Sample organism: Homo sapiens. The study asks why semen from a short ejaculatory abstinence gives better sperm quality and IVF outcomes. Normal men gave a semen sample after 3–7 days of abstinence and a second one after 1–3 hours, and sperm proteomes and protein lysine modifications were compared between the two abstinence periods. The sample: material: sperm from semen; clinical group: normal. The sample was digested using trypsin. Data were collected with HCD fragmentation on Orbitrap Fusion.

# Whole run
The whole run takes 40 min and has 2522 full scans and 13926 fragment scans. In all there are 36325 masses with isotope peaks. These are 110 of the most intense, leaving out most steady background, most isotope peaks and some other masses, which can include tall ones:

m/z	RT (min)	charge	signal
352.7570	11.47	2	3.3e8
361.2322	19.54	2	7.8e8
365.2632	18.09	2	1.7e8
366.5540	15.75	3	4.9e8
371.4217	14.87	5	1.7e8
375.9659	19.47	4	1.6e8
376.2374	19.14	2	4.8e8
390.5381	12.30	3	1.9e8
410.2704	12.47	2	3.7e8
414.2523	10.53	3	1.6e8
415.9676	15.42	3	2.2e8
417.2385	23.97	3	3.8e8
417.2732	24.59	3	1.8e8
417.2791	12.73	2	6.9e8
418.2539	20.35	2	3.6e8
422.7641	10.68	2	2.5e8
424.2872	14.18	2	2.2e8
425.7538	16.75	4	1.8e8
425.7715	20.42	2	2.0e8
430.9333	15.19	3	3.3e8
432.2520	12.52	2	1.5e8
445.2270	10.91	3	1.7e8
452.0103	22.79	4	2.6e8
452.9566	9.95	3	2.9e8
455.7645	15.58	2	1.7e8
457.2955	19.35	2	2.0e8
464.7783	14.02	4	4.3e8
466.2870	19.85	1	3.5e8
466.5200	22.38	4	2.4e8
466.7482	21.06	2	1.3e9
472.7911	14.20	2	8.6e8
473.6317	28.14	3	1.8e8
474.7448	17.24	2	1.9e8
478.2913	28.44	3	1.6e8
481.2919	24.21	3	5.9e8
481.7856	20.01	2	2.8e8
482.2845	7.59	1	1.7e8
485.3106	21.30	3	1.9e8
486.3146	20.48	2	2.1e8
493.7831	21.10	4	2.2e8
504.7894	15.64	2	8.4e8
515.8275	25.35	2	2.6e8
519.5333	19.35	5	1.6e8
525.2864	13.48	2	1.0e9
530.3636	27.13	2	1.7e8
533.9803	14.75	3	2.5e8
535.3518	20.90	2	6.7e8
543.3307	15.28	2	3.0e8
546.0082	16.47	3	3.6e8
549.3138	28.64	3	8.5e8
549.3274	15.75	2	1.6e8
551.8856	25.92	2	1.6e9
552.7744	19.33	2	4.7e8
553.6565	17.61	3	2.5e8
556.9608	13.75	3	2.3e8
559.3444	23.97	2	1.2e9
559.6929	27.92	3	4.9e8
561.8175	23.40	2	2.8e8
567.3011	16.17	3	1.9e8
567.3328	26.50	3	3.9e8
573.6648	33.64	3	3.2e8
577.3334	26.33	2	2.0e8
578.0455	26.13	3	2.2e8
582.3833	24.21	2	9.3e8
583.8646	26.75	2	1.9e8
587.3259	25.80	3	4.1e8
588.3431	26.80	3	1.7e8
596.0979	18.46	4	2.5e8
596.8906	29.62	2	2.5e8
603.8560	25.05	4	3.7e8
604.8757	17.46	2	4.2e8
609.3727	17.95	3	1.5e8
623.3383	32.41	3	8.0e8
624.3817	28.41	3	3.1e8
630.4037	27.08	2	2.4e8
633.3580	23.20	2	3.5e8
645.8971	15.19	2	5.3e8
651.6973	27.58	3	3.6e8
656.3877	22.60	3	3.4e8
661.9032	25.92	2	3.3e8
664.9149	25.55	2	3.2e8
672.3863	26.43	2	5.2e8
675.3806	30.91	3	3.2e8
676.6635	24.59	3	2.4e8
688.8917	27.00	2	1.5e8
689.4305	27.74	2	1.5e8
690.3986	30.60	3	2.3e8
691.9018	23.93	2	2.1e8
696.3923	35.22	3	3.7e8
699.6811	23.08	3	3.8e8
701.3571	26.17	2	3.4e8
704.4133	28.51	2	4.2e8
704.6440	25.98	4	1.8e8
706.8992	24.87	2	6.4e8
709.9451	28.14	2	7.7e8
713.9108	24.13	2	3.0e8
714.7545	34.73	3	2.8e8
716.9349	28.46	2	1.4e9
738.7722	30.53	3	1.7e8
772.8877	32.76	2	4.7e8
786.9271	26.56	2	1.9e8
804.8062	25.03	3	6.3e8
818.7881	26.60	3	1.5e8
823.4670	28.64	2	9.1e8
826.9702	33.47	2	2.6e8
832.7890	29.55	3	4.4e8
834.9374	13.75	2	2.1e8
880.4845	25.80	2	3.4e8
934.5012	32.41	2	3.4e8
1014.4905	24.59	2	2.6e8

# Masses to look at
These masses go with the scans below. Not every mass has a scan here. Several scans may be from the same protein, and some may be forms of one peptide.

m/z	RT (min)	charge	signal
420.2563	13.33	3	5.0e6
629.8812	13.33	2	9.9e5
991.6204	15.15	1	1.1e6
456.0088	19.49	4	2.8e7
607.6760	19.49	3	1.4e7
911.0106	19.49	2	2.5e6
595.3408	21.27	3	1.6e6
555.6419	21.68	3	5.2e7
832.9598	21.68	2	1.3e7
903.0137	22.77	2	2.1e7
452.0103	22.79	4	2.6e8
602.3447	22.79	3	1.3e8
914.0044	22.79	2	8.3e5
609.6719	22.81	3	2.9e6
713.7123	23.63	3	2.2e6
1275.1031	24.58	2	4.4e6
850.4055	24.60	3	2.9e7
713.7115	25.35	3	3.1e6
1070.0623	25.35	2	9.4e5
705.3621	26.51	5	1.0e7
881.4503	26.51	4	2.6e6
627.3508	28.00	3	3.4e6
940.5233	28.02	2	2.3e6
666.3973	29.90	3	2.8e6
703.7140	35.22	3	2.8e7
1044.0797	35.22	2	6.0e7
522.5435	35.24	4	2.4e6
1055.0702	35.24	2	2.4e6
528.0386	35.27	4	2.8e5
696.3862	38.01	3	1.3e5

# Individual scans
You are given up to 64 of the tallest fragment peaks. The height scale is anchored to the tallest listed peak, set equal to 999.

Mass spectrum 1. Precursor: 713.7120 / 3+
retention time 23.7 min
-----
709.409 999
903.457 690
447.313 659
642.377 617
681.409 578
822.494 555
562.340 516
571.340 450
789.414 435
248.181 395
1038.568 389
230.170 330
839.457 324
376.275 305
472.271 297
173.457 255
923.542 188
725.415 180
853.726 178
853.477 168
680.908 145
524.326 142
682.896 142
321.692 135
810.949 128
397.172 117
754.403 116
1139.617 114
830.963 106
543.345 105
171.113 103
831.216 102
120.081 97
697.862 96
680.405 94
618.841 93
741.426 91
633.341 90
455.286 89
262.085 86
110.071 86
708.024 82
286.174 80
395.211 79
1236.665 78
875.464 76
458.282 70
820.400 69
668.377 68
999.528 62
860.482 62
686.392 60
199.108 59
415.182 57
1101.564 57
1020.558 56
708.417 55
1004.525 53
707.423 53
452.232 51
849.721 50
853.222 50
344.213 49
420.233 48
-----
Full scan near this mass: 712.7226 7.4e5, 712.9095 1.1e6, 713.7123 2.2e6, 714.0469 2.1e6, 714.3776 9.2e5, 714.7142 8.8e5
Top candidate: [TMT6plex]-NQVAM[Oxidation]NPTN[Deamidated]TIFDAK[TMT6plex]
Estimated probability: 99%
From: Heat shock-related 70 kDa protein 2 (HSPA2, P54652)
Assignments: y1 +K[TMT6plex] (376.275); y2 +A (447.313); y3 +D (562.340); y4 +F (709.409); y5 +I (822.494); y6 +T (923.542); y7 +N[Deamidated] (1038.568); y8 +T (1139.617); y9 +P (1236.665); y9++ (618.841); b1 +[TMT6plex]-N (344.213); b2 +Q (472.271); b3 +V (571.340); b4 +A (642.377); b5 +M[Oxidation] (789.414); b6 +N (903.457); b8 +PT (1101.564); y7-H2O (1020.558); b5-CH4SO (725.415); b6-CH4SO (839.457); a3 (543.345); a6 (875.464); VA internal (171.113); PT internal (199.108); M[Oxidation]N internal (262.085); PTN[Deamidated]T internal (415.182); immonium F (120.081); intact tag (230.170)

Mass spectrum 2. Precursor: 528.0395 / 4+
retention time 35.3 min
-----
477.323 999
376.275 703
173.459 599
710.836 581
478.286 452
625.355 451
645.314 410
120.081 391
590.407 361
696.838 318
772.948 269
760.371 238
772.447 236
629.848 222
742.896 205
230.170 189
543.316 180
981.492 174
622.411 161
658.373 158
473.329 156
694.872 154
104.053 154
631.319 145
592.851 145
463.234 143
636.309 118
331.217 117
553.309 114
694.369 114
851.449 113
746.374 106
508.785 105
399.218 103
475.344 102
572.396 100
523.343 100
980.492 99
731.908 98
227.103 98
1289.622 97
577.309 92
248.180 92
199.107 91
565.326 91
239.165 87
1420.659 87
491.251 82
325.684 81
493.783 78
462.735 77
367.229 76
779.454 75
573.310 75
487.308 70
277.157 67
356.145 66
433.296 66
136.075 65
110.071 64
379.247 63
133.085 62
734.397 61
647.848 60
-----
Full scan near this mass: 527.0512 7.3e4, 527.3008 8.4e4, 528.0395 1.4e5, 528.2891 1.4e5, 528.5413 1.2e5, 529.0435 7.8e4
Top candidate: no peptide assigned

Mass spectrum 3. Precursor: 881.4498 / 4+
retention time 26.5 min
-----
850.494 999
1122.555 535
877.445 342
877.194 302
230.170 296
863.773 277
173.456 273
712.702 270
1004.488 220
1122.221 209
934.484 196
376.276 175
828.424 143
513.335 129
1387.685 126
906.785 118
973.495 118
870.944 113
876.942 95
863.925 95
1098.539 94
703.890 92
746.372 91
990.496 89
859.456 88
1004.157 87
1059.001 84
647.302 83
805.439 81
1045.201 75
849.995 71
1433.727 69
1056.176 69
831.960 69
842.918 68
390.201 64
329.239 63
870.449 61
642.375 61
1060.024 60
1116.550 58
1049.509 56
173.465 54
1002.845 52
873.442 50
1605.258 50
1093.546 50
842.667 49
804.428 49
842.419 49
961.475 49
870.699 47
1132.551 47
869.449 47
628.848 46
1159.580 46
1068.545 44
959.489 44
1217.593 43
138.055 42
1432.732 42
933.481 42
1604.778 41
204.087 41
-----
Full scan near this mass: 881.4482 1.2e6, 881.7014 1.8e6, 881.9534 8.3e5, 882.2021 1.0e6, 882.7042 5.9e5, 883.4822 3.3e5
Top candidate: [TMT6plex]-C[Carbamidomethyl]QEVINWLDRNQMAEK[TMT6plex]DEYEHK[TMT6plex]
Estimated probability: 99%
From: Heat shock-related 70 kDa protein 2 (HSPA2, P54652)
Assignments: y1 +K[TMT6plex] (376.276); y2 +H (513.335); y3 +E (642.375); y4 +Y (805.439); y5 +E (934.484); y6 +D (1049.509); y7++ +K[TMT6plex] (703.890); y10++ +MAE (869.449); y11++ +Q (933.481); y12++ +N (990.496); y13++ +R (1068.545); y13+++ (712.702); y19+++ (959.489); y21+++ +QE (1045.201); b1 +[TMT6plex]-C[Carbamidomethyl] (390.201); b3 +QE (647.302); b4 +V (746.372); b5 +I (859.456); b6 +N (973.495); b7 +W (1159.580); b9 +LD (1387.685); b15++ (1059.001); b17+++ +K[TMT6plex]D (863.773); b18+++ +E (906.785); b20+++ +YE (1004.157); y13-NH3++ (1060.024); b5-NH3 (842.419); p-H2O++++ (876.942); p-NH3++++ (877.194); intact tag (230.170); p-NH3++++ 13C (877.445); b20+++ 13C (1004.488)

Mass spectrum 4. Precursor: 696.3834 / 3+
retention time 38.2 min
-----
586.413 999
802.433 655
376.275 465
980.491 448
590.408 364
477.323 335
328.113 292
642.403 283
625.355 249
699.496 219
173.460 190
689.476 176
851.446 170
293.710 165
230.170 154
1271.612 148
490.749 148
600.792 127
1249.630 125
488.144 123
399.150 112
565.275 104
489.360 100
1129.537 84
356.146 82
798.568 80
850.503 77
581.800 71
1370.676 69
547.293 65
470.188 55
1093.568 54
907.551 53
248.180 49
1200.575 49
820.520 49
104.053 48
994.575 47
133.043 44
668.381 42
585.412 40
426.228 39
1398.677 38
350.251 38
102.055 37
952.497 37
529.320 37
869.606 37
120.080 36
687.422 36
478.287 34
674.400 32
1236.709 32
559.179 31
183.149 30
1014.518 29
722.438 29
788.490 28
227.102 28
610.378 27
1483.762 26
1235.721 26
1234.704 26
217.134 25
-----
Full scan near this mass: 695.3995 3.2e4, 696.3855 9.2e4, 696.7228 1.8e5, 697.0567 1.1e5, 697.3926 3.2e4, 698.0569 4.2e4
Top candidate: [TMT6plex]-TFFPEEISSMVLTK[TMT6plex]
Estimated probability: 90%
From: Heat shock-related 70 kDa protein 2 (HSPA2, P54652)
Assignments: y1 +K[TMT6plex] (376.275); y2 +T (477.323); y3 +L (590.408); y4 +V (689.476); y5 +M (820.520); y6 +S (907.551); y7 +S (994.575); y9 +EI (1236.709); b2 +[TMT6plex]-TF (478.287); b3 +F (625.355); b5 +PE (851.446); b6 +E (980.491); b7 +I (1093.568); b10 +SSM (1398.677); b9-H2O (1249.630); a6 (952.497); PEE internal (356.146); immonium E (102.055); immonium M (104.053); immonium F (120.080); intact tag (230.170)

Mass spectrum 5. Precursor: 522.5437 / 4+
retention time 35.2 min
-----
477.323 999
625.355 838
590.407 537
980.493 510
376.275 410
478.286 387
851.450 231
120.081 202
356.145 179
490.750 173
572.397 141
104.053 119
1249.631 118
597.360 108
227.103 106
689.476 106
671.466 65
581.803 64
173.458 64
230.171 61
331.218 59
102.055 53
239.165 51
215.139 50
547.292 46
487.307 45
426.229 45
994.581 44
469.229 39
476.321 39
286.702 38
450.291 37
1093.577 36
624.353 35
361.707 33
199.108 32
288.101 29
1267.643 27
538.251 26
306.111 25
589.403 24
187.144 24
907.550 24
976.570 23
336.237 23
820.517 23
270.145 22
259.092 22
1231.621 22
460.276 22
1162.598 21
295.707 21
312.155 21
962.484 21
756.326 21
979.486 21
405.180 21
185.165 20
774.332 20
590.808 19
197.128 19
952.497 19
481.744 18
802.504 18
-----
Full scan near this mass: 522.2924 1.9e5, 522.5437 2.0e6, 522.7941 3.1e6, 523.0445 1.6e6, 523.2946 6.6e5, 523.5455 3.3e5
The same neutral mass as scan 4, in a different charge state, but 3 min earlier. Recurring here: scan 4's b7, y1, y2, y3, y4, y5, y6 and y7.
Top candidate: [TMT6plex]-TFFPEEISSMVLTK[TMT6plex]
Estimated probability: 99%
From: Heat shock-related 70 kDa protein 2 (HSPA2, P54652)
Assignments: y1 +K[TMT6plex] (376.275); y2 +T (477.323); y2++ (239.165); y3 +L (590.407); y3++ (295.707); y4 +V (689.476); y5 +M (820.517); y6 +S (907.550); y7 +S (994.581); b1 +[TMT6plex]-T (331.218); b2 +F (478.286); b3 +F (625.355); b5 +PE (851.450); b6 +E (980.493); b7 +I (1093.577); b9 +SS (1267.643); y3-H2O (572.397); y3-H2O++ (286.702); y4-H2O (671.466); y4-H2O++ (336.237); y5-H2O (802.504); y7-H2O (976.570); b2-H2O (460.276); b6-H2O (962.484); b8-H2O (1162.598); b9-H2O (1249.631); a2 (450.291); a3 (597.360); a6 (952.497); LT-CO internal (187.144); LT-H2O internal (197.128); PE-CO internal (199.108); LT internal (215.139); PE internal (227.103); EE internal (259.092); SSM-H2O internal (288.101); SSM internal (306.111); PEE internal (356.145); SSMV internal (405.180); PEEI internal (469.229); immonium E (102.055); immonium M (104.053); immonium F (120.081); intact tag (230.171)

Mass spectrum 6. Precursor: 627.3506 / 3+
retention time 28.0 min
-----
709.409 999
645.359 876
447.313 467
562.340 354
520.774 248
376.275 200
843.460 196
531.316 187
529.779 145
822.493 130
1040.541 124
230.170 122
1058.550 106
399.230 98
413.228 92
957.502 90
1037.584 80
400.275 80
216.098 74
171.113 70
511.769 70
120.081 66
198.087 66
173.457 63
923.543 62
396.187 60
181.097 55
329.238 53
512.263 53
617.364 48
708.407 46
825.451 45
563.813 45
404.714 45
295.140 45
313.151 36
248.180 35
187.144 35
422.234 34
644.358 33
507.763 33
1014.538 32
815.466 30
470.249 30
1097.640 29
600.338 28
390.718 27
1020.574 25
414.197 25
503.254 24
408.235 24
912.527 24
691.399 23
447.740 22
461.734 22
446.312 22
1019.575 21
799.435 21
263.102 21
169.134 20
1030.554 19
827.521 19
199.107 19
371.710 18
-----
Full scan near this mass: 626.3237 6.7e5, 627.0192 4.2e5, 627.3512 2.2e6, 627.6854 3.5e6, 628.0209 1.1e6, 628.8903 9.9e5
Against scan 1, the neutral mass is about 259.08 Da lighter. The peaks in common include scan 1's y1, y2, y3, y4, y5 and y6.
Top candidate: [TMT6plex]-VAMNPTNTIFDAK[TMT6plex]
Estimated probability: 99%
From: Heat shock-related 70 kDa protein 2 (HSPA2, P54652)
Assignments: y1 +K[TMT6plex] (376.275); y2 +A (447.313); y3 +D (562.340); y4 +F (709.409); y5 +I (822.493); y6 +T (923.543); y7 +N (1037.584); b1 +[TMT6plex]-V (329.238); b2 +A (400.275); b3 +M (531.316); b4 +N (645.359); b6 +PT (843.460); b7 +N (957.502); b8 +T (1058.550); y4-H2O (691.399); y7-H2O (1019.575); b6-H2O (825.451); b8-H2O (1040.541); a4 (617.364); a6 (815.466); a8 (1030.554); PT-CO internal (171.113); PT-H2O internal (181.097); TN-H2O internal (198.087); PT internal (199.107); TN internal (216.098); FD internal (263.102); NPT-H2O internal (295.140); NPT internal (313.151); PTNT internal (414.197); immonium F (120.081); intact tag (230.170); y7-H2O 13C (1020.574)

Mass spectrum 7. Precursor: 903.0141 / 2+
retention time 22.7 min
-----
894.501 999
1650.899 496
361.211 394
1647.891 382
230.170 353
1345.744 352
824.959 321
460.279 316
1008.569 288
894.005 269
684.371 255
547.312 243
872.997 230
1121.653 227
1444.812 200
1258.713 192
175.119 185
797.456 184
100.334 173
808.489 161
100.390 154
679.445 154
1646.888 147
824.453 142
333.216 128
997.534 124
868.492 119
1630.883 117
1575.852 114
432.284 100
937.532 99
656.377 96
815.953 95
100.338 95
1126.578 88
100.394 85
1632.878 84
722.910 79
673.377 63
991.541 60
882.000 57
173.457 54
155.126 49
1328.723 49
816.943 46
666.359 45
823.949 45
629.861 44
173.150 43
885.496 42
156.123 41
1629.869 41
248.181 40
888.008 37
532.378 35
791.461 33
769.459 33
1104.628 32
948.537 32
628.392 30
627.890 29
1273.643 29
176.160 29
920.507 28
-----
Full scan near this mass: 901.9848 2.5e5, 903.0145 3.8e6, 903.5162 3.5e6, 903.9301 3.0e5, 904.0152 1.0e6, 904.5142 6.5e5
Top candidate: [TMT6plex]-MVSHLAEEFK[TMT6plex]R
Estimated probability: 99%
From: Heat shock-related 70 kDa protein 2 (HSPA2, P54652)
Assignments: y1 +R (175.119); y2 +K[TMT6plex] (532.378); y3 +F (679.445); y4 +E (808.489); y5 +E (937.532); y6 +A (1008.569); y7 +L (1121.653); y8 +H (1258.713); y8++ (629.861); y9 +S (1345.744); y9++ (673.377); y10 +V (1444.812); y10++ (722.910); b1 +[TMT6plex]-M (361.211); b2 +V (460.279); b3 +S (547.312); b4 +H (684.371); b5 +L (797.456); b6 +A (868.492); b7 +E (997.534); b8 +E (1126.578); b9 +F (1273.643); b10++ +K[TMT6plex] (815.953); y4-NH3 (791.461); y5-NH3 (920.507); y6-NH3 (991.541); y7-NH3 (1104.628); y9-NH3 (1328.723); b4-H2O (666.359); a1 (333.216); a2 (432.284); a4 (656.377); a5 (769.459); p-H2O++ (894.005); p-NH3++ (894.501); intact tag (230.170)

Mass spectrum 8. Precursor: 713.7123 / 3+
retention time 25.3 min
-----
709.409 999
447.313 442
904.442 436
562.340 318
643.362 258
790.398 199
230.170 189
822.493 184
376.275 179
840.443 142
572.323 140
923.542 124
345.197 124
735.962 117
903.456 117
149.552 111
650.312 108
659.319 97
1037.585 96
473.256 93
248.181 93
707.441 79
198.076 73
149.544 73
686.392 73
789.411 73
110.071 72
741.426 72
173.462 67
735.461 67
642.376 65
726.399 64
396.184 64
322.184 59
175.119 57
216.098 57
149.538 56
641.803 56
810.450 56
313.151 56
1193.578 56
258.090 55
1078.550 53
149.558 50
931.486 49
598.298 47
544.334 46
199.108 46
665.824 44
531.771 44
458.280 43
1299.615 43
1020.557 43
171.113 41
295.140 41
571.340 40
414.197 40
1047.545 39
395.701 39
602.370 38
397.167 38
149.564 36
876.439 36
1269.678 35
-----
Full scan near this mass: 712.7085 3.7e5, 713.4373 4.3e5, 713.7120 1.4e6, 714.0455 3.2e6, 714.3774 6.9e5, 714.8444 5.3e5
The same precursor as scan 1, but 2 min later. A modification may sit on another residue here, which would move the fragments between the two sites. Shared peaks include that scan's y1, y2, y3, y4, y5 and y6.
Top candidate: [TMT6plex]-N[Deamidated]QVAM[Oxidation]NPTNTIFDAK[TMT6plex]
Estimated probability: 99%
From: Heat shock-related 70 kDa protein 2 (HSPA2, P54652)
Assignments: y1 +K[TMT6plex] (376.275); y2 +A (447.313); y3 +D (562.340); y4 +F (709.409); y5 +I (822.493); y6 +T (923.542); y7 +N (1037.585); b1 +[TMT6plex]-N[Deamidated] (345.197); b2 +Q (473.256); b3 +V (572.323); b4 +A (643.362); b5 +M[Oxidation] (790.398); b6 +N (904.442); y7-NH3 (1020.557); b5-CH4SO (726.399); b6-CH4SO (840.443); b10-H2O (1299.615); a3 (544.334); a6 (876.439); VA internal (171.113); PT internal (199.108); TN internal (216.098); NPT-H2O internal (295.140); NPT internal (313.151); PTNT internal (414.197); intact tag (230.170)

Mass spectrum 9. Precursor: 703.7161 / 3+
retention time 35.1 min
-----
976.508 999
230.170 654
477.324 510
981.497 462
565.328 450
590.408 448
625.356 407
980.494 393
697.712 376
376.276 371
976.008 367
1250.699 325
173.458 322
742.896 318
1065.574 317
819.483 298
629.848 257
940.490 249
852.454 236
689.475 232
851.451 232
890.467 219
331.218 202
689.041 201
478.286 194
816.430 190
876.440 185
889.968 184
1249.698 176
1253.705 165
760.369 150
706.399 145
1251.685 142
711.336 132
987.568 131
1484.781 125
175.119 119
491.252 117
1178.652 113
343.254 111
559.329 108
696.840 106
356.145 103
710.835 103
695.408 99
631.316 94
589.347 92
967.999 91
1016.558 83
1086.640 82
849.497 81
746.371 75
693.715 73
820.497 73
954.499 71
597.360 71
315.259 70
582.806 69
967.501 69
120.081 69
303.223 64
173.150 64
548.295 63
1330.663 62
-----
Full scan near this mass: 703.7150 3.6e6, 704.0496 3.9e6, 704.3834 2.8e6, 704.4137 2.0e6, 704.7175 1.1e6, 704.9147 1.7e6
Top candidate: not identified

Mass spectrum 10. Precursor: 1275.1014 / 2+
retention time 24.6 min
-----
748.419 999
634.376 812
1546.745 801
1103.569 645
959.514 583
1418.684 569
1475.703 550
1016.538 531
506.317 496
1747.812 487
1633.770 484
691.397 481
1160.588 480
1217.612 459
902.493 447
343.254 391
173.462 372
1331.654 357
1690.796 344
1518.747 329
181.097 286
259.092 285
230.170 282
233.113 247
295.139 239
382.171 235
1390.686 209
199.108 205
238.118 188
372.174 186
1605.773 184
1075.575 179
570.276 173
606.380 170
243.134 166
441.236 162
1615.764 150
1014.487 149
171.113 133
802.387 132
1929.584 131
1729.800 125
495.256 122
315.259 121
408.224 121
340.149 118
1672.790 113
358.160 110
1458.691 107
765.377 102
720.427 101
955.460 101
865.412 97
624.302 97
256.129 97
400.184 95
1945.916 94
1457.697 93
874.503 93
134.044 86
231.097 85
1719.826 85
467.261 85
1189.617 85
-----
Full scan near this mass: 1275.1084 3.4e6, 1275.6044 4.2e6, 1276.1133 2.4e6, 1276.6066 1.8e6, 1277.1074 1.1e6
Top candidate: [TMT6plex]-LYQGGPGGGSGGGGSGASGGPTIEEVD
Estimated probability: 99%
From: Heat shock-related 70 kDa protein 2 (HSPA2, P54652)
Assignments: y1 +D (134.044); y2 +V (233.113); y7 (802.387); b1 +[TMT6plex]-L (343.254); b2 +Y (506.317); b3 +Q (634.376); b4 +G (691.397); b5 +G (748.419); b7 +PG (902.493); b8 +G (959.514); b9 +G (1016.538); b10 +S (1103.569); b11 +G (1160.588); b12 +G (1217.612); b14 +GG (1331.654); b15 +S (1418.684); b16 +G (1475.703); b17 +A (1546.745); b18 +S (1633.770); b19 +G (1690.796); b20 +G (1747.812); b22 +PT (1945.916); b16-H2O (1457.697); b16-NH3 (1458.691); b18-H2O (1615.764); b19-H2O (1672.790); b20-H2O (1729.800); a1 (315.259); a3 (606.380); a5 (720.427); a7 (874.503); a10 (1075.575); a12 (1189.617); a15 (1390.686); a17 (1518.747); a18 (1605.773); a20 (1719.826); PT-CO internal (171.113); PT-H2O internal (181.097); PT internal (199.108); EE-CO internal (231.097); GPT-H2O internal (238.118); IE internal (243.134); GPT internal (256.129); EE internal (259.092); EEV-H2O internal (340.149); EEV internal (358.160); IEE internal (372.174); PTIE internal (441.236); PTIEE internal (570.276); intact tag (230.170)

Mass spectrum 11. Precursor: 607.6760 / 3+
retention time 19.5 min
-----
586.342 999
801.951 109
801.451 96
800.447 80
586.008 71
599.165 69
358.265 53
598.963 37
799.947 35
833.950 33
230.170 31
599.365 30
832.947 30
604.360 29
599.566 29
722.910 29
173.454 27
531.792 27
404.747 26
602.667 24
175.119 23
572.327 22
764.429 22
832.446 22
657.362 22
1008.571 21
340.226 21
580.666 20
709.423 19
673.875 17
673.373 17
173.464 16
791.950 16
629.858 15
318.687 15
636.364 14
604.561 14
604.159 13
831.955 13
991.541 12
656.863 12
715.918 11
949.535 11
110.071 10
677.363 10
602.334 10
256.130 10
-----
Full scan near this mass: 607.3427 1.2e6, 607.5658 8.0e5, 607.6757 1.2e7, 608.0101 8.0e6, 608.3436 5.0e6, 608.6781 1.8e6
Relative to scan 7, the neutral mass is about 15.99 Da heavier. The peaks in common include that scan's y1, y6, y8++, y9++ and y10++.
Top candidate: [TMT6plex]-M[Oxidation]VSHLAEEFK[TMT6plex]R
Estimated probability: 90%
From: Heat shock-related 70 kDa protein 2 (HSPA2, P54652)
Assignments: y1 +R (175.119); y3++ +FK[TMT6plex] (340.226); y4++ +E (404.747); y6 +AE (1008.571); y8++ +HL (629.858); y9++ +S (673.373); y10++ +V (722.910); y6-NH3 (991.541); b4-CH4SO (636.364); b7-CH4SO (949.535); p-CH4SO+++ (586.342); immonium H (110.071); intact tag (230.170); y9++ 13C (673.875)

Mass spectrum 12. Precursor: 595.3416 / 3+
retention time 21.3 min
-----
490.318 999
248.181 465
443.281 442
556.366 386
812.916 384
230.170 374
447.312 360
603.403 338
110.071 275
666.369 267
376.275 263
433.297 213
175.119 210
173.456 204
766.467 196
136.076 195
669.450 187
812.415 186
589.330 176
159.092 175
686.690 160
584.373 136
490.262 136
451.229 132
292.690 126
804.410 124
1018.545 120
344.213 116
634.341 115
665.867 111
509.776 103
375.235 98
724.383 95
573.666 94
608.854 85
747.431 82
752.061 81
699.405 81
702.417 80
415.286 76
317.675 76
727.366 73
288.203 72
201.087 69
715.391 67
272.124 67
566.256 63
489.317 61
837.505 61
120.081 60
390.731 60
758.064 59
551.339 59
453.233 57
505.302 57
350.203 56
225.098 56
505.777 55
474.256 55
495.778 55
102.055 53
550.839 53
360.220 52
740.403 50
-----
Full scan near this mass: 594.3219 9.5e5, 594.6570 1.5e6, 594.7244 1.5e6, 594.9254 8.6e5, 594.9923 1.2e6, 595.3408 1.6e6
Top candidate: M[Oxidation]K[TMT6plex]EIAEAYLGGK[TMT6plex]
Estimated probability: 99%
From: Heat shock-related 70 kDa protein 2 (HSPA2, P54652)
Assignments: y1 +K[TMT6plex] (376.275); y2 +G (433.297); y3 +G (490.318); y4 +L (603.403); y5 +Y (766.467); y6 +A (837.505); b2 +M[Oxidation]K[TMT6plex] (505.302); b3 +E (634.341); b3++ (317.675); b4 +I (747.431); b6++ +AE (474.256); b7 +A (1018.545); b7++ (509.776); y2-H2O (415.286); p-H2O+++ (589.330); AEA internal (272.124); immonium E (102.055); immonium Y (136.076); intact tag (230.170)

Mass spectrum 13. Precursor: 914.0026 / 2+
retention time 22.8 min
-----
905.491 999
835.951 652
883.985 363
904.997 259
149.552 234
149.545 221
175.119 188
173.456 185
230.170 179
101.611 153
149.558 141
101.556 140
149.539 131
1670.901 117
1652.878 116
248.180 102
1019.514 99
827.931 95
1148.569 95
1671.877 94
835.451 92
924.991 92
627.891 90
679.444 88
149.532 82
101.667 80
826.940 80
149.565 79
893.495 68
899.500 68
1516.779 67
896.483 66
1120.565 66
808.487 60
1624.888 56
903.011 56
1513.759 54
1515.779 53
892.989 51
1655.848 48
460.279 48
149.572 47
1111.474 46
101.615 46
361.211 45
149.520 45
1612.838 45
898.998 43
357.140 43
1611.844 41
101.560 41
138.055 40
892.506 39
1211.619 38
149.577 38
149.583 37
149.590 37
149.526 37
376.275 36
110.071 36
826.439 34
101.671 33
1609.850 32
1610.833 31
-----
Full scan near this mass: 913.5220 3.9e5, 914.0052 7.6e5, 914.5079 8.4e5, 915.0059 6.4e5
Top candidate: [TMT6plex]-MVSHLAEEFK[TMT6plex]R, carrying a sodium ion in place of a proton (+21.982 Da) at an undetermined site
Estimated probability: 40%
From: Heat shock-related 70 kDa protein 2 (HSPA2, P54652), if the peptide is right
Assignments: y1 +R (175.119); y3 +FK[TMT6plex] (679.444); y4 +E (808.487); b1 +[TMT6plex]-M (361.211); b2 +V (460.279); b7 (1019.514); b8 +E (1148.569); b10 +FK[TMT6plex] (1652.878); b10++ (826.940); a8 (1120.565); a10 (1624.888); p-H2O++ (904.997); p-NH3++ (905.491); immonium H (110.071); intact tag (230.170)

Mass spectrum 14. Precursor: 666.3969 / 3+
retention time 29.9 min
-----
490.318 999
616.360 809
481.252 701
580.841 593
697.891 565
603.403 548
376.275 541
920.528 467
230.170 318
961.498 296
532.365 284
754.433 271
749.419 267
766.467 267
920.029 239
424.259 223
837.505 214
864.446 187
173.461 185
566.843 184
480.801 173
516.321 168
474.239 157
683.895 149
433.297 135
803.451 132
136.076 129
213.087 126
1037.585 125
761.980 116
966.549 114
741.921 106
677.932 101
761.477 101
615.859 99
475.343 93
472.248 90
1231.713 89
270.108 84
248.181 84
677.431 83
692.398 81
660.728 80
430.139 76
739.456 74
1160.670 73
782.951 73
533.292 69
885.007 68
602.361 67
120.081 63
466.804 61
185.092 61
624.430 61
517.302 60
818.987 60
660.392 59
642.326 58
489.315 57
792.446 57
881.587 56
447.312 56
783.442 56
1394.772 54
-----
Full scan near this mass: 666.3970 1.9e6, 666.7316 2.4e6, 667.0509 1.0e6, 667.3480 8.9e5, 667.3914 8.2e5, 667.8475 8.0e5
Compared with scan 12, this peptide measures about 213.17 Da heavier. Shared peaks include that scan's y1, y2, y3, y4, y5 and y6. Moved by the same mass, divided by the ion's charge: scan 12's b3++ to 424.259, b6++ to 580.841, b7 to 1231.713, b7++ to 616.360.
Top candidate: [TMT6plex]-MK[TMT6plex]EIAEAYLGGK[TMT6plex]
Estimated probability: 99%
From: Heat shock-related 70 kDa protein 2 (HSPA2, P54652)
Assignments: y1 +K[TMT6plex] (376.275); y2 +G (433.297); y3 +G (490.318); y4 +L (603.403); y5 +Y (766.467); y6 +A (837.505); y7 +E (966.549); y8 +A (1037.585); y11++ +K[TMT6plex]EI (818.987); b3++ +[TMT6plex]-MK[TMT6plex]E (424.259); b4++ +I (480.801); b5++ +A (516.321); b6 +E (1160.670); b6++ (580.841); b7 +A (1231.713); b7++ (616.360); b8 +Y (1394.772); b8++ (697.891); b9++ +L (754.433); b10++ +G (782.951); p-H2O+++ (660.392); immonium Y (136.076); intact tag (230.170); p-H2O+++ 13C (660.728)

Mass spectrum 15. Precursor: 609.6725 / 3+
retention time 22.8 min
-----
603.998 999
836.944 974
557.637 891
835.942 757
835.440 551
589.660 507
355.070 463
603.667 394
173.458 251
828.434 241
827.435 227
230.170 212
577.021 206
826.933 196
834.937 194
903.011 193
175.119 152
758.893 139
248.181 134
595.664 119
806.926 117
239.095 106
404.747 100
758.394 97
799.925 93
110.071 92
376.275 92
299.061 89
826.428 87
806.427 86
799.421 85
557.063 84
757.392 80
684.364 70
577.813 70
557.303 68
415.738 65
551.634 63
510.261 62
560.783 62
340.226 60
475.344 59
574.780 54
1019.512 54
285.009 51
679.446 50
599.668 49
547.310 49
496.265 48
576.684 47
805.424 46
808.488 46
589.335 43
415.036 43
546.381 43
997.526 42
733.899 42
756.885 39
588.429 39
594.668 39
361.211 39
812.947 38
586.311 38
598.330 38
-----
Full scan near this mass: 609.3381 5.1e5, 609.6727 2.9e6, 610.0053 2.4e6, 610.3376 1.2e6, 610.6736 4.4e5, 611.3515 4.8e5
Top candidate: unassigned

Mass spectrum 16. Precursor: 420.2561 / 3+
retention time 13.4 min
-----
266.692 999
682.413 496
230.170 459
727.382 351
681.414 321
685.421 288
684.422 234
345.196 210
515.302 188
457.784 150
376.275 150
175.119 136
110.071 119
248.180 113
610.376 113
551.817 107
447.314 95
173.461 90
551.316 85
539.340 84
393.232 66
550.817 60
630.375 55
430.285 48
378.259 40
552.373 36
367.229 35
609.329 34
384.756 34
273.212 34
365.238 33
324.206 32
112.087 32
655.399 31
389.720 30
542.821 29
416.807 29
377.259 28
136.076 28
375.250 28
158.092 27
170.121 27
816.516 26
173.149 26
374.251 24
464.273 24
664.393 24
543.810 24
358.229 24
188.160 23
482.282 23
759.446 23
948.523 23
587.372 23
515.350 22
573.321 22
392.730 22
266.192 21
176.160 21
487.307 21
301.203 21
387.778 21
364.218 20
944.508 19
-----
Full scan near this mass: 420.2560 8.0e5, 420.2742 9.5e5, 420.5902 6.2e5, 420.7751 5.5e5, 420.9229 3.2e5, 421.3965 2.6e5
Top candidate: [TMT6plex]-DIGPN[Deamidated]K[TMT6plex]R
Estimated probability: 95%
From: Heat shock-related 70 kDa protein 2 (HSPA2, P54652)
Assignments: y1 +R (175.119); y2++ +K[TMT6plex] (266.692); y3++ +N[Deamidated] (324.206); y6++ +IGP (457.784); b1 +[TMT6plex]-D (345.196); b3 +IG (515.302); b5 +PN[Deamidated] (727.382); b6++ +K[TMT6plex] (542.821); y1-NH3 (158.092); y2-NH3 (515.350); y3-NH3 (630.375); y4-NH3++ (364.218); y5-NH3++ (392.730); a2 (430.285); a3 (487.307); immonium R-NH3 (112.087); intact tag (230.170)

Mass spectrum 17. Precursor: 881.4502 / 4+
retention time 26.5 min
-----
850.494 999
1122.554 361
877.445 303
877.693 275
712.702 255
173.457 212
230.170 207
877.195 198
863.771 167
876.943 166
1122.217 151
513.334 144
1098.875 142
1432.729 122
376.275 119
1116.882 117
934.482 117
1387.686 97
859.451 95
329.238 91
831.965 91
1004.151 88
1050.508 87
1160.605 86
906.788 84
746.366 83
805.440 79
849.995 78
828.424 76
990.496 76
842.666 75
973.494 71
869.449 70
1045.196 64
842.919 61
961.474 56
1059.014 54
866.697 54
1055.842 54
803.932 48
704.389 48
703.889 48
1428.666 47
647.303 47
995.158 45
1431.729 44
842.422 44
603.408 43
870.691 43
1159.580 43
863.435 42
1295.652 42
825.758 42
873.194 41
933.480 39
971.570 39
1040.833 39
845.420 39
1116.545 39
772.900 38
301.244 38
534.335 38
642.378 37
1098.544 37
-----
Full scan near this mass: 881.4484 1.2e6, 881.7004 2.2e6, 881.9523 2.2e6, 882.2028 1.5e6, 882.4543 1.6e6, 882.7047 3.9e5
Same precursor as scan 3 and at about the same time. Shared peaks include scan 3's y4, y5, y7++, y10++, y11++, y12++, y13+++ and y21+++.
Top candidate: [TMT6plex]-C[Carbamidomethyl]QEVINWLDRNQMAEK[TMT6plex]DEYEHK[TMT6plex]
Estimated probability: 99%
From: Heat shock-related 70 kDa protein 2 (HSPA2, P54652)
Assignments: y1 +K[TMT6plex] (376.275); y2 +H (513.334); y3 +E (642.378); y4 +Y (805.440); y5 +E (934.482); y7++ +K[TMT6plex]D (703.889); y9++ +AE (803.932); y10++ +M (869.449); y11++ +Q (933.480); y12++ +N (990.496); y13+++ +R (712.702); y21+++ (1045.196); b3 +[TMT6plex]-C[Carbamidomethyl]QE (647.303); b4 +V (746.366); b5 +I (859.451); b6 +N (973.494); b7 +W (1159.580); b9 +LD (1387.686); b15++ (1059.014); b17+++ +K[TMT6plex]D (863.771); b18+++ +E (906.788); b20+++ +YE (1004.151); b5-NH3 (842.422); p-H2O++++ (876.943); p-NH3++++ (877.195); intact tag (230.170); y7++ 13C (704.389); p-NH3++++ 13C (877.445); p-NH3++++ 13C2 (877.693)

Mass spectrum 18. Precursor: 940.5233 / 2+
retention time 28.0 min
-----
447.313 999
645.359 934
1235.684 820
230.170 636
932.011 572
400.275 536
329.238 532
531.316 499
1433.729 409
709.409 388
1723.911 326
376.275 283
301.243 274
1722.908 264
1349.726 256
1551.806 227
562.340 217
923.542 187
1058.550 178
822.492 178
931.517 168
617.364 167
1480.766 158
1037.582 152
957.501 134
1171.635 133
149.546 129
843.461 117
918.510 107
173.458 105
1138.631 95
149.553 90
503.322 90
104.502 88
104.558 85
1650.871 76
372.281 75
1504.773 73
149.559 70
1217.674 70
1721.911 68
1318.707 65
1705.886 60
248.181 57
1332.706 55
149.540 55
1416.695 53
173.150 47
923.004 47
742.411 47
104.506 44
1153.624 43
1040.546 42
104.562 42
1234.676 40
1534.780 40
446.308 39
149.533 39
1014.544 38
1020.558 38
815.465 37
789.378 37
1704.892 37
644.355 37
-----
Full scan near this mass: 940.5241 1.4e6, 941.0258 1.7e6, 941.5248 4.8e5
The same neutral mass as scan 6, in a different charge state and at about the same time. The peaks in common include that scan's b8, y1, y2, y3, y4, y5, y6 and y7.
Top candidate: [TMT6plex]-VAMNPTNTIFDAK[TMT6plex]
Estimated probability: 99%
From: Heat shock-related 70 kDa protein 2 (HSPA2, P54652)
Assignments: y1 +K[TMT6plex] (376.275); y2 +A (447.313); y3 +D (562.340); y4 +F (709.409); y5 +I (822.492); y6 +T (923.542); y7 +N (1037.582); y8 +T (1138.631); y9 +P (1235.684); y10 +N (1349.726); y11 +M (1480.766); y12 +A (1551.806); b1 +[TMT6plex]-V (329.238); b2 +A (400.275); b3 +M (531.316); b4 +N (645.359); b5 +P (742.411); b6 +T (843.461); b7 +N (957.501); b8 +T (1058.550); b9 +I (1171.635); b10 +F (1318.707); b11 +D (1433.729); b12 +A (1504.773); y7-NH3 (1020.558); y9-H2O (1217.674); y10-NH3 (1332.706); y12-NH3 (1534.780); b8-H2O (1040.546); b9-H2O (1153.624); b11-NH3 (1416.695); a1 (301.243); a2 (372.281); a3 (503.322); a4 (617.364); a6 (815.465); p-H2O++ (931.517); p-NH3++ (932.011); intact tag (230.170)

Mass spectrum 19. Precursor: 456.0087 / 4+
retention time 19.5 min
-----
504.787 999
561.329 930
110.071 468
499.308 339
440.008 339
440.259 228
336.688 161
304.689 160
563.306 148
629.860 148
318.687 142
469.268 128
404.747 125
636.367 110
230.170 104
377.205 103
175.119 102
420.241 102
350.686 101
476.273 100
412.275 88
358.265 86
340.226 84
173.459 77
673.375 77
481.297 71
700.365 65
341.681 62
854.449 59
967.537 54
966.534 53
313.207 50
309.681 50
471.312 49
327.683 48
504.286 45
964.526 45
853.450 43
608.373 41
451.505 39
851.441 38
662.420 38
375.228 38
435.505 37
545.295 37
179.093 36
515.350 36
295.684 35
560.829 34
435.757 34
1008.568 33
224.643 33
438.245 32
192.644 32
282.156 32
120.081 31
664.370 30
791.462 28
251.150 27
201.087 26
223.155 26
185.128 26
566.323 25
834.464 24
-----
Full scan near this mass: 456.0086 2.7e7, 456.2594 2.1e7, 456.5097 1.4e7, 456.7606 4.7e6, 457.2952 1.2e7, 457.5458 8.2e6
Same neutral mass as scan 11, at another charge and at about the same time. Shared peaks include that scan's y1, y3++, y4++, y6, y8++ and y9++.
Top candidate: [TMT6plex]-M[Oxidation]VSHLAEEFK[TMT6plex]R
Estimated probability: 99%
From: Heat shock-related 70 kDa protein 2 (HSPA2, P54652)
Assignments: y1 +R (175.119); y3++ +FK[TMT6plex] (340.226); y4++ +E (404.747); y5++ +E (469.268); y6 +A (1008.568); y6++ (504.787); y7++ +L (561.329); y8++ +H (629.860); y8+++ (420.241); y9++ +S (673.375); b1 +[TMT6plex]-M[Oxidation] (377.205); b2 +V (476.273); b3 +S (563.306); b4 +H (700.365); b4++ (350.686); y2-NH3 (515.350); y3-NH3 (662.420); y4-NH3 (791.462); y9-H2O++ (664.370); b2-CH4SO (412.275); b3-CH4SO (499.308); b3-H2O (545.295); b4-CH4SO (636.367); b4-H2O++ (341.681); p-CH4SO++++ (440.008); p-H2O++++ (451.505); LA internal (185.128); AE internal (201.087); HL-CO internal (223.155); HL internal (251.150); immonium H (110.071); immonium F (120.081); intact tag (230.170); p-CH4SO++++ 13C (440.259)

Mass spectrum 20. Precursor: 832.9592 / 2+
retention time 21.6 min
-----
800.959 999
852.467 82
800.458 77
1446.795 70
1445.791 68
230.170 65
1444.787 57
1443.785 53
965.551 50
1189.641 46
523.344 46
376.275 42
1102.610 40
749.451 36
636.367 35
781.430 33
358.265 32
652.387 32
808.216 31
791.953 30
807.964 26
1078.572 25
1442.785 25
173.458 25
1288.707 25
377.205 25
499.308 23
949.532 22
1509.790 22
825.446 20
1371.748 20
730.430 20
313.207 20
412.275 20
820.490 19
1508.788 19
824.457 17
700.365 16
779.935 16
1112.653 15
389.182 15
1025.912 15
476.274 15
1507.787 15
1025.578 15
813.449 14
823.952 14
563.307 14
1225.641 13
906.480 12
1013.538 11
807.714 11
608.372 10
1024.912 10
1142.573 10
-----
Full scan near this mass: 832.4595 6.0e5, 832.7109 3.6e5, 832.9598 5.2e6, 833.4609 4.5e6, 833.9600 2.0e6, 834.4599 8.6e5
Relative to scan 19, this peptide measures about 156.10 Da lighter. The peaks in common include that scan's b1, b2, b3 and b4. Shifted by that mass: scan 19's y6 to 852.467 (y5 here).
Top candidate: [TMT6plex]-M[Oxidation]VSHLAEEFK[TMT6plex]
Estimated probability: 99%
From: Heat shock-related 70 kDa protein 2 (HSPA2, P54652)
Assignments: y1 +K[TMT6plex] (376.275); y2 +F (523.344); y3 +E (652.387); y4 +E (781.430); y5 +A (852.467); y6 +L (965.551); y7 +H (1102.610); y8 +S (1189.641); y9 +V (1288.707); b1 +[TMT6plex]-M[Oxidation] (377.205); b2 +V (476.274); b3 +S (563.307); b4 +H (700.365); b5 +L (813.449); b7 +AE (1013.538); b8 +E (1142.573); y1-H2O (358.265); b2-CH4SO (412.275); b3-CH4SO (499.308); b4-CH4SO (636.367); b5-CH4SO (749.451); b6-CH4SO (820.490); b7-CH4SO (949.532); b8-CH4SO (1078.572); b9-CH4SO (1225.641); p-CH4SO++ (800.959); p-H2O++ (823.952); intact tag (230.170); p-H2O++ 13C (824.457)

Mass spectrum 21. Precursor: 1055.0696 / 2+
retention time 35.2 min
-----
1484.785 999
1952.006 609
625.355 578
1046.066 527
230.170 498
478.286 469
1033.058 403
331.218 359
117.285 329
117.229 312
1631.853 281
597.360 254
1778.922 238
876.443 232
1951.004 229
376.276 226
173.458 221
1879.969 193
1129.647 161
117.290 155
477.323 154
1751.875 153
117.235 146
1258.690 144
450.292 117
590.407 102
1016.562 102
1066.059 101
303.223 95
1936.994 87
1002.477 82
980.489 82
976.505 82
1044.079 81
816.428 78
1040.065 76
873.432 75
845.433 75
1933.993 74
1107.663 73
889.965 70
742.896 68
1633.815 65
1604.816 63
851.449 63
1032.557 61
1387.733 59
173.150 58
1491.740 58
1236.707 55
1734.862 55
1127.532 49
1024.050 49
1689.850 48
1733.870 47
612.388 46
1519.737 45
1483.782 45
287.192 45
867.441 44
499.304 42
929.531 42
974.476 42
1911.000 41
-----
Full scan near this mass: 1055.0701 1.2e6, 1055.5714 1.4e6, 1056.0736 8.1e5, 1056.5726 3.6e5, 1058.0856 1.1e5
Top candidate: no peptide assigned

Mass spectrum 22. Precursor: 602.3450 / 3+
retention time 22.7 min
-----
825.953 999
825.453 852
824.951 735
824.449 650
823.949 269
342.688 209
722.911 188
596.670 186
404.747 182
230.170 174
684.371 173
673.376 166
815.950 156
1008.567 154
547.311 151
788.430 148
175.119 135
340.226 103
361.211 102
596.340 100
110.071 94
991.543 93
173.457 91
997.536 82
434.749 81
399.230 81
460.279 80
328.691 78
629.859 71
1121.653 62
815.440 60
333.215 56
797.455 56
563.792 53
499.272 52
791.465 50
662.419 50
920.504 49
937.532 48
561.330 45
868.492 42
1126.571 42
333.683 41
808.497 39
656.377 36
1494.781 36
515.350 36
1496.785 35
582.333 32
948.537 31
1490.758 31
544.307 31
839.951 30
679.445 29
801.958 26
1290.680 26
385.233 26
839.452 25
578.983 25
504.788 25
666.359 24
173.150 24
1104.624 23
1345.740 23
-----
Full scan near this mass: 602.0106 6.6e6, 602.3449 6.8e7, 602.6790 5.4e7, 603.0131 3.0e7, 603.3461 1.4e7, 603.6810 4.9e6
The same neutral mass as scan 7, at another charge and at about the same time. Recurring here: that scan's y3, y5, y6, y7, y8++, y9, y9++ and y10++.
Top candidate: [TMT6plex]-MVSHLAEEFK[TMT6plex]R
Estimated probability: 99%
From: Heat shock-related 70 kDa protein 2 (HSPA2, P54652)
Assignments: y1 +R (175.119); y3 +FK[TMT6plex] (679.445); y3++ (340.226); y4++ +E (404.747); y5 +E (937.532); y6 +A (1008.567); y6++ (504.788); y7 +L (1121.653); y7++ (561.330); y8++ +H (629.859); y9 +S (1345.740); y9++ (673.376); y10++ +V (722.911); b1 +[TMT6plex]-M (361.211); b2 +V (460.279); b3 +S (547.311); b4 +H (684.371); b4++ (342.688); b5 +L (797.455); b5++ (399.230); b6 +A (868.492); b6++ (434.749); b7 +E (997.536); b7++ (499.272); b8 +E (1126.571); b8++ (563.792); b10++ +FK[TMT6plex] (815.950); y2-NH3 (515.350); y3-NH3 (662.419); y4-NH3 (791.465); y5-NH3 (920.504); y6-NH3 (991.543); y7-NH3 (1104.624); b4-H2O (666.359); b4-H2O++ (333.683); a1 (333.215); a4 (656.377); p-H2O+++ (596.340); p-NH3+++ (596.670); immonium H (110.071); intact tag (230.170)

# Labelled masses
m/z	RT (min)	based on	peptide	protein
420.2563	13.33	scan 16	[TMT6plex]-DIGPN[Deamidated]K[TMT6plex]R	HSPA2
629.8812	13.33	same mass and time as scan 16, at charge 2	[TMT6plex]-DIGPN[Deamidated]K[TMT6plex]R	HSPA2
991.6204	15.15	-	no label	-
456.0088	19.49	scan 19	[TMT6plex]-M[Oxidation]VSHLAEEFK[TMT6plex]R	HSPA2
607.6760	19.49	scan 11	[TMT6plex]-M[Oxidation]VSHLAEEFK[TMT6plex]R	HSPA2
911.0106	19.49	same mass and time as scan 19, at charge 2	[TMT6plex]-M[Oxidation]VSHLAEEFK[TMT6plex]R	HSPA2
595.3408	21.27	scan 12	M[Oxidation]K[TMT6plex]EIAEAYLGGK[TMT6plex]	HSPA2
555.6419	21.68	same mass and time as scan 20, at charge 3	[TMT6plex]-M[Oxidation]VSHLAEEFK[TMT6plex]	HSPA2
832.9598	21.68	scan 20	[TMT6plex]-M[Oxidation]VSHLAEEFK[TMT6plex]	HSPA2
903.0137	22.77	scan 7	[TMT6plex]-MVSHLAEEFK[TMT6plex]R	HSPA2
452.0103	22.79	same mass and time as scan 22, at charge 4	[TMT6plex]-MVSHLAEEFK[TMT6plex]R	HSPA2
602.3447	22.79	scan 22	[TMT6plex]-MVSHLAEEFK[TMT6plex]R	HSPA2
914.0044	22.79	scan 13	[TMT6plex]-MVSHLAEEFK[TMT6plex]R plus a sodium ion in place of a proton (+21.982 Da), site not determined (only a guess)	HSPA2, if the peptide is right
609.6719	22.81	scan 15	no label	-
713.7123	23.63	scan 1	[TMT6plex]-NQVAM[Oxidation]NPTN[Deamidated]TIFDAK[TMT6plex]	HSPA2
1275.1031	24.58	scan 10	[TMT6plex]-LYQGGPGGGSGGGGSGASGGPTIEEVD	HSPA2
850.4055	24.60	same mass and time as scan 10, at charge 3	[TMT6plex]-LYQGGPGGGSGGGGSGASGGPTIEEVD	HSPA2
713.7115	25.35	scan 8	[TMT6plex]-N[Deamidated]QVAM[Oxidation]NPTNTIFDAK[TMT6plex]	HSPA2
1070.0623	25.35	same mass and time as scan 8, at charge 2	[TMT6plex]-N[Deamidated]QVAM[Oxidation]NPTNTIFDAK[TMT6plex]	HSPA2
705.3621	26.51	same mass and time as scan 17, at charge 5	[TMT6plex]-C[Carbamidomethyl]QEVINWLDRNQMAEK[TMT6plex]DEYEHK[TMT6plex]	HSPA2
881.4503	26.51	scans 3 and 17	[TMT6plex]-C[Carbamidomethyl]QEVINWLDRNQMAEK[TMT6plex]DEYEHK[TMT6plex]	HSPA2
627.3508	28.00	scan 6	[TMT6plex]-VAMNPTNTIFDAK[TMT6plex]	HSPA2
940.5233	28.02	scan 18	[TMT6plex]-VAMNPTNTIFDAK[TMT6plex]	HSPA2
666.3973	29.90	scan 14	[TMT6plex]-MK[TMT6plex]EIAEAYLGGK[TMT6plex]	HSPA2
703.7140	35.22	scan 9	no label	-
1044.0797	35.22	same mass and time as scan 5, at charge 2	[TMT6plex]-TFFPEEISSMVLTK[TMT6plex]	HSPA2
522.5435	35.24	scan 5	[TMT6plex]-TFFPEEISSMVLTK[TMT6plex]	HSPA2
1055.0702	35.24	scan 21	no label	-
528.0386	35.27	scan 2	no label	-
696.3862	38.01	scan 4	[TMT6plex]-TFFPEEISSMVLTK[TMT6plex]	HSPA2

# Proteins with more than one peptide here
- Scans 1, 3, 4, 5, 6, 7, 8, 10, 11, 12, 14, 16, 17, 18, 19, 20 and 22: 9 peptides of Heat shock-related 70 kDa protein 2 (HSPA2, P54652). These scans cover residues 58-72, 114-139, 240-250, 255-261, 577-598 and 613-639 of its 639 residues. Scan 13 may belong here too.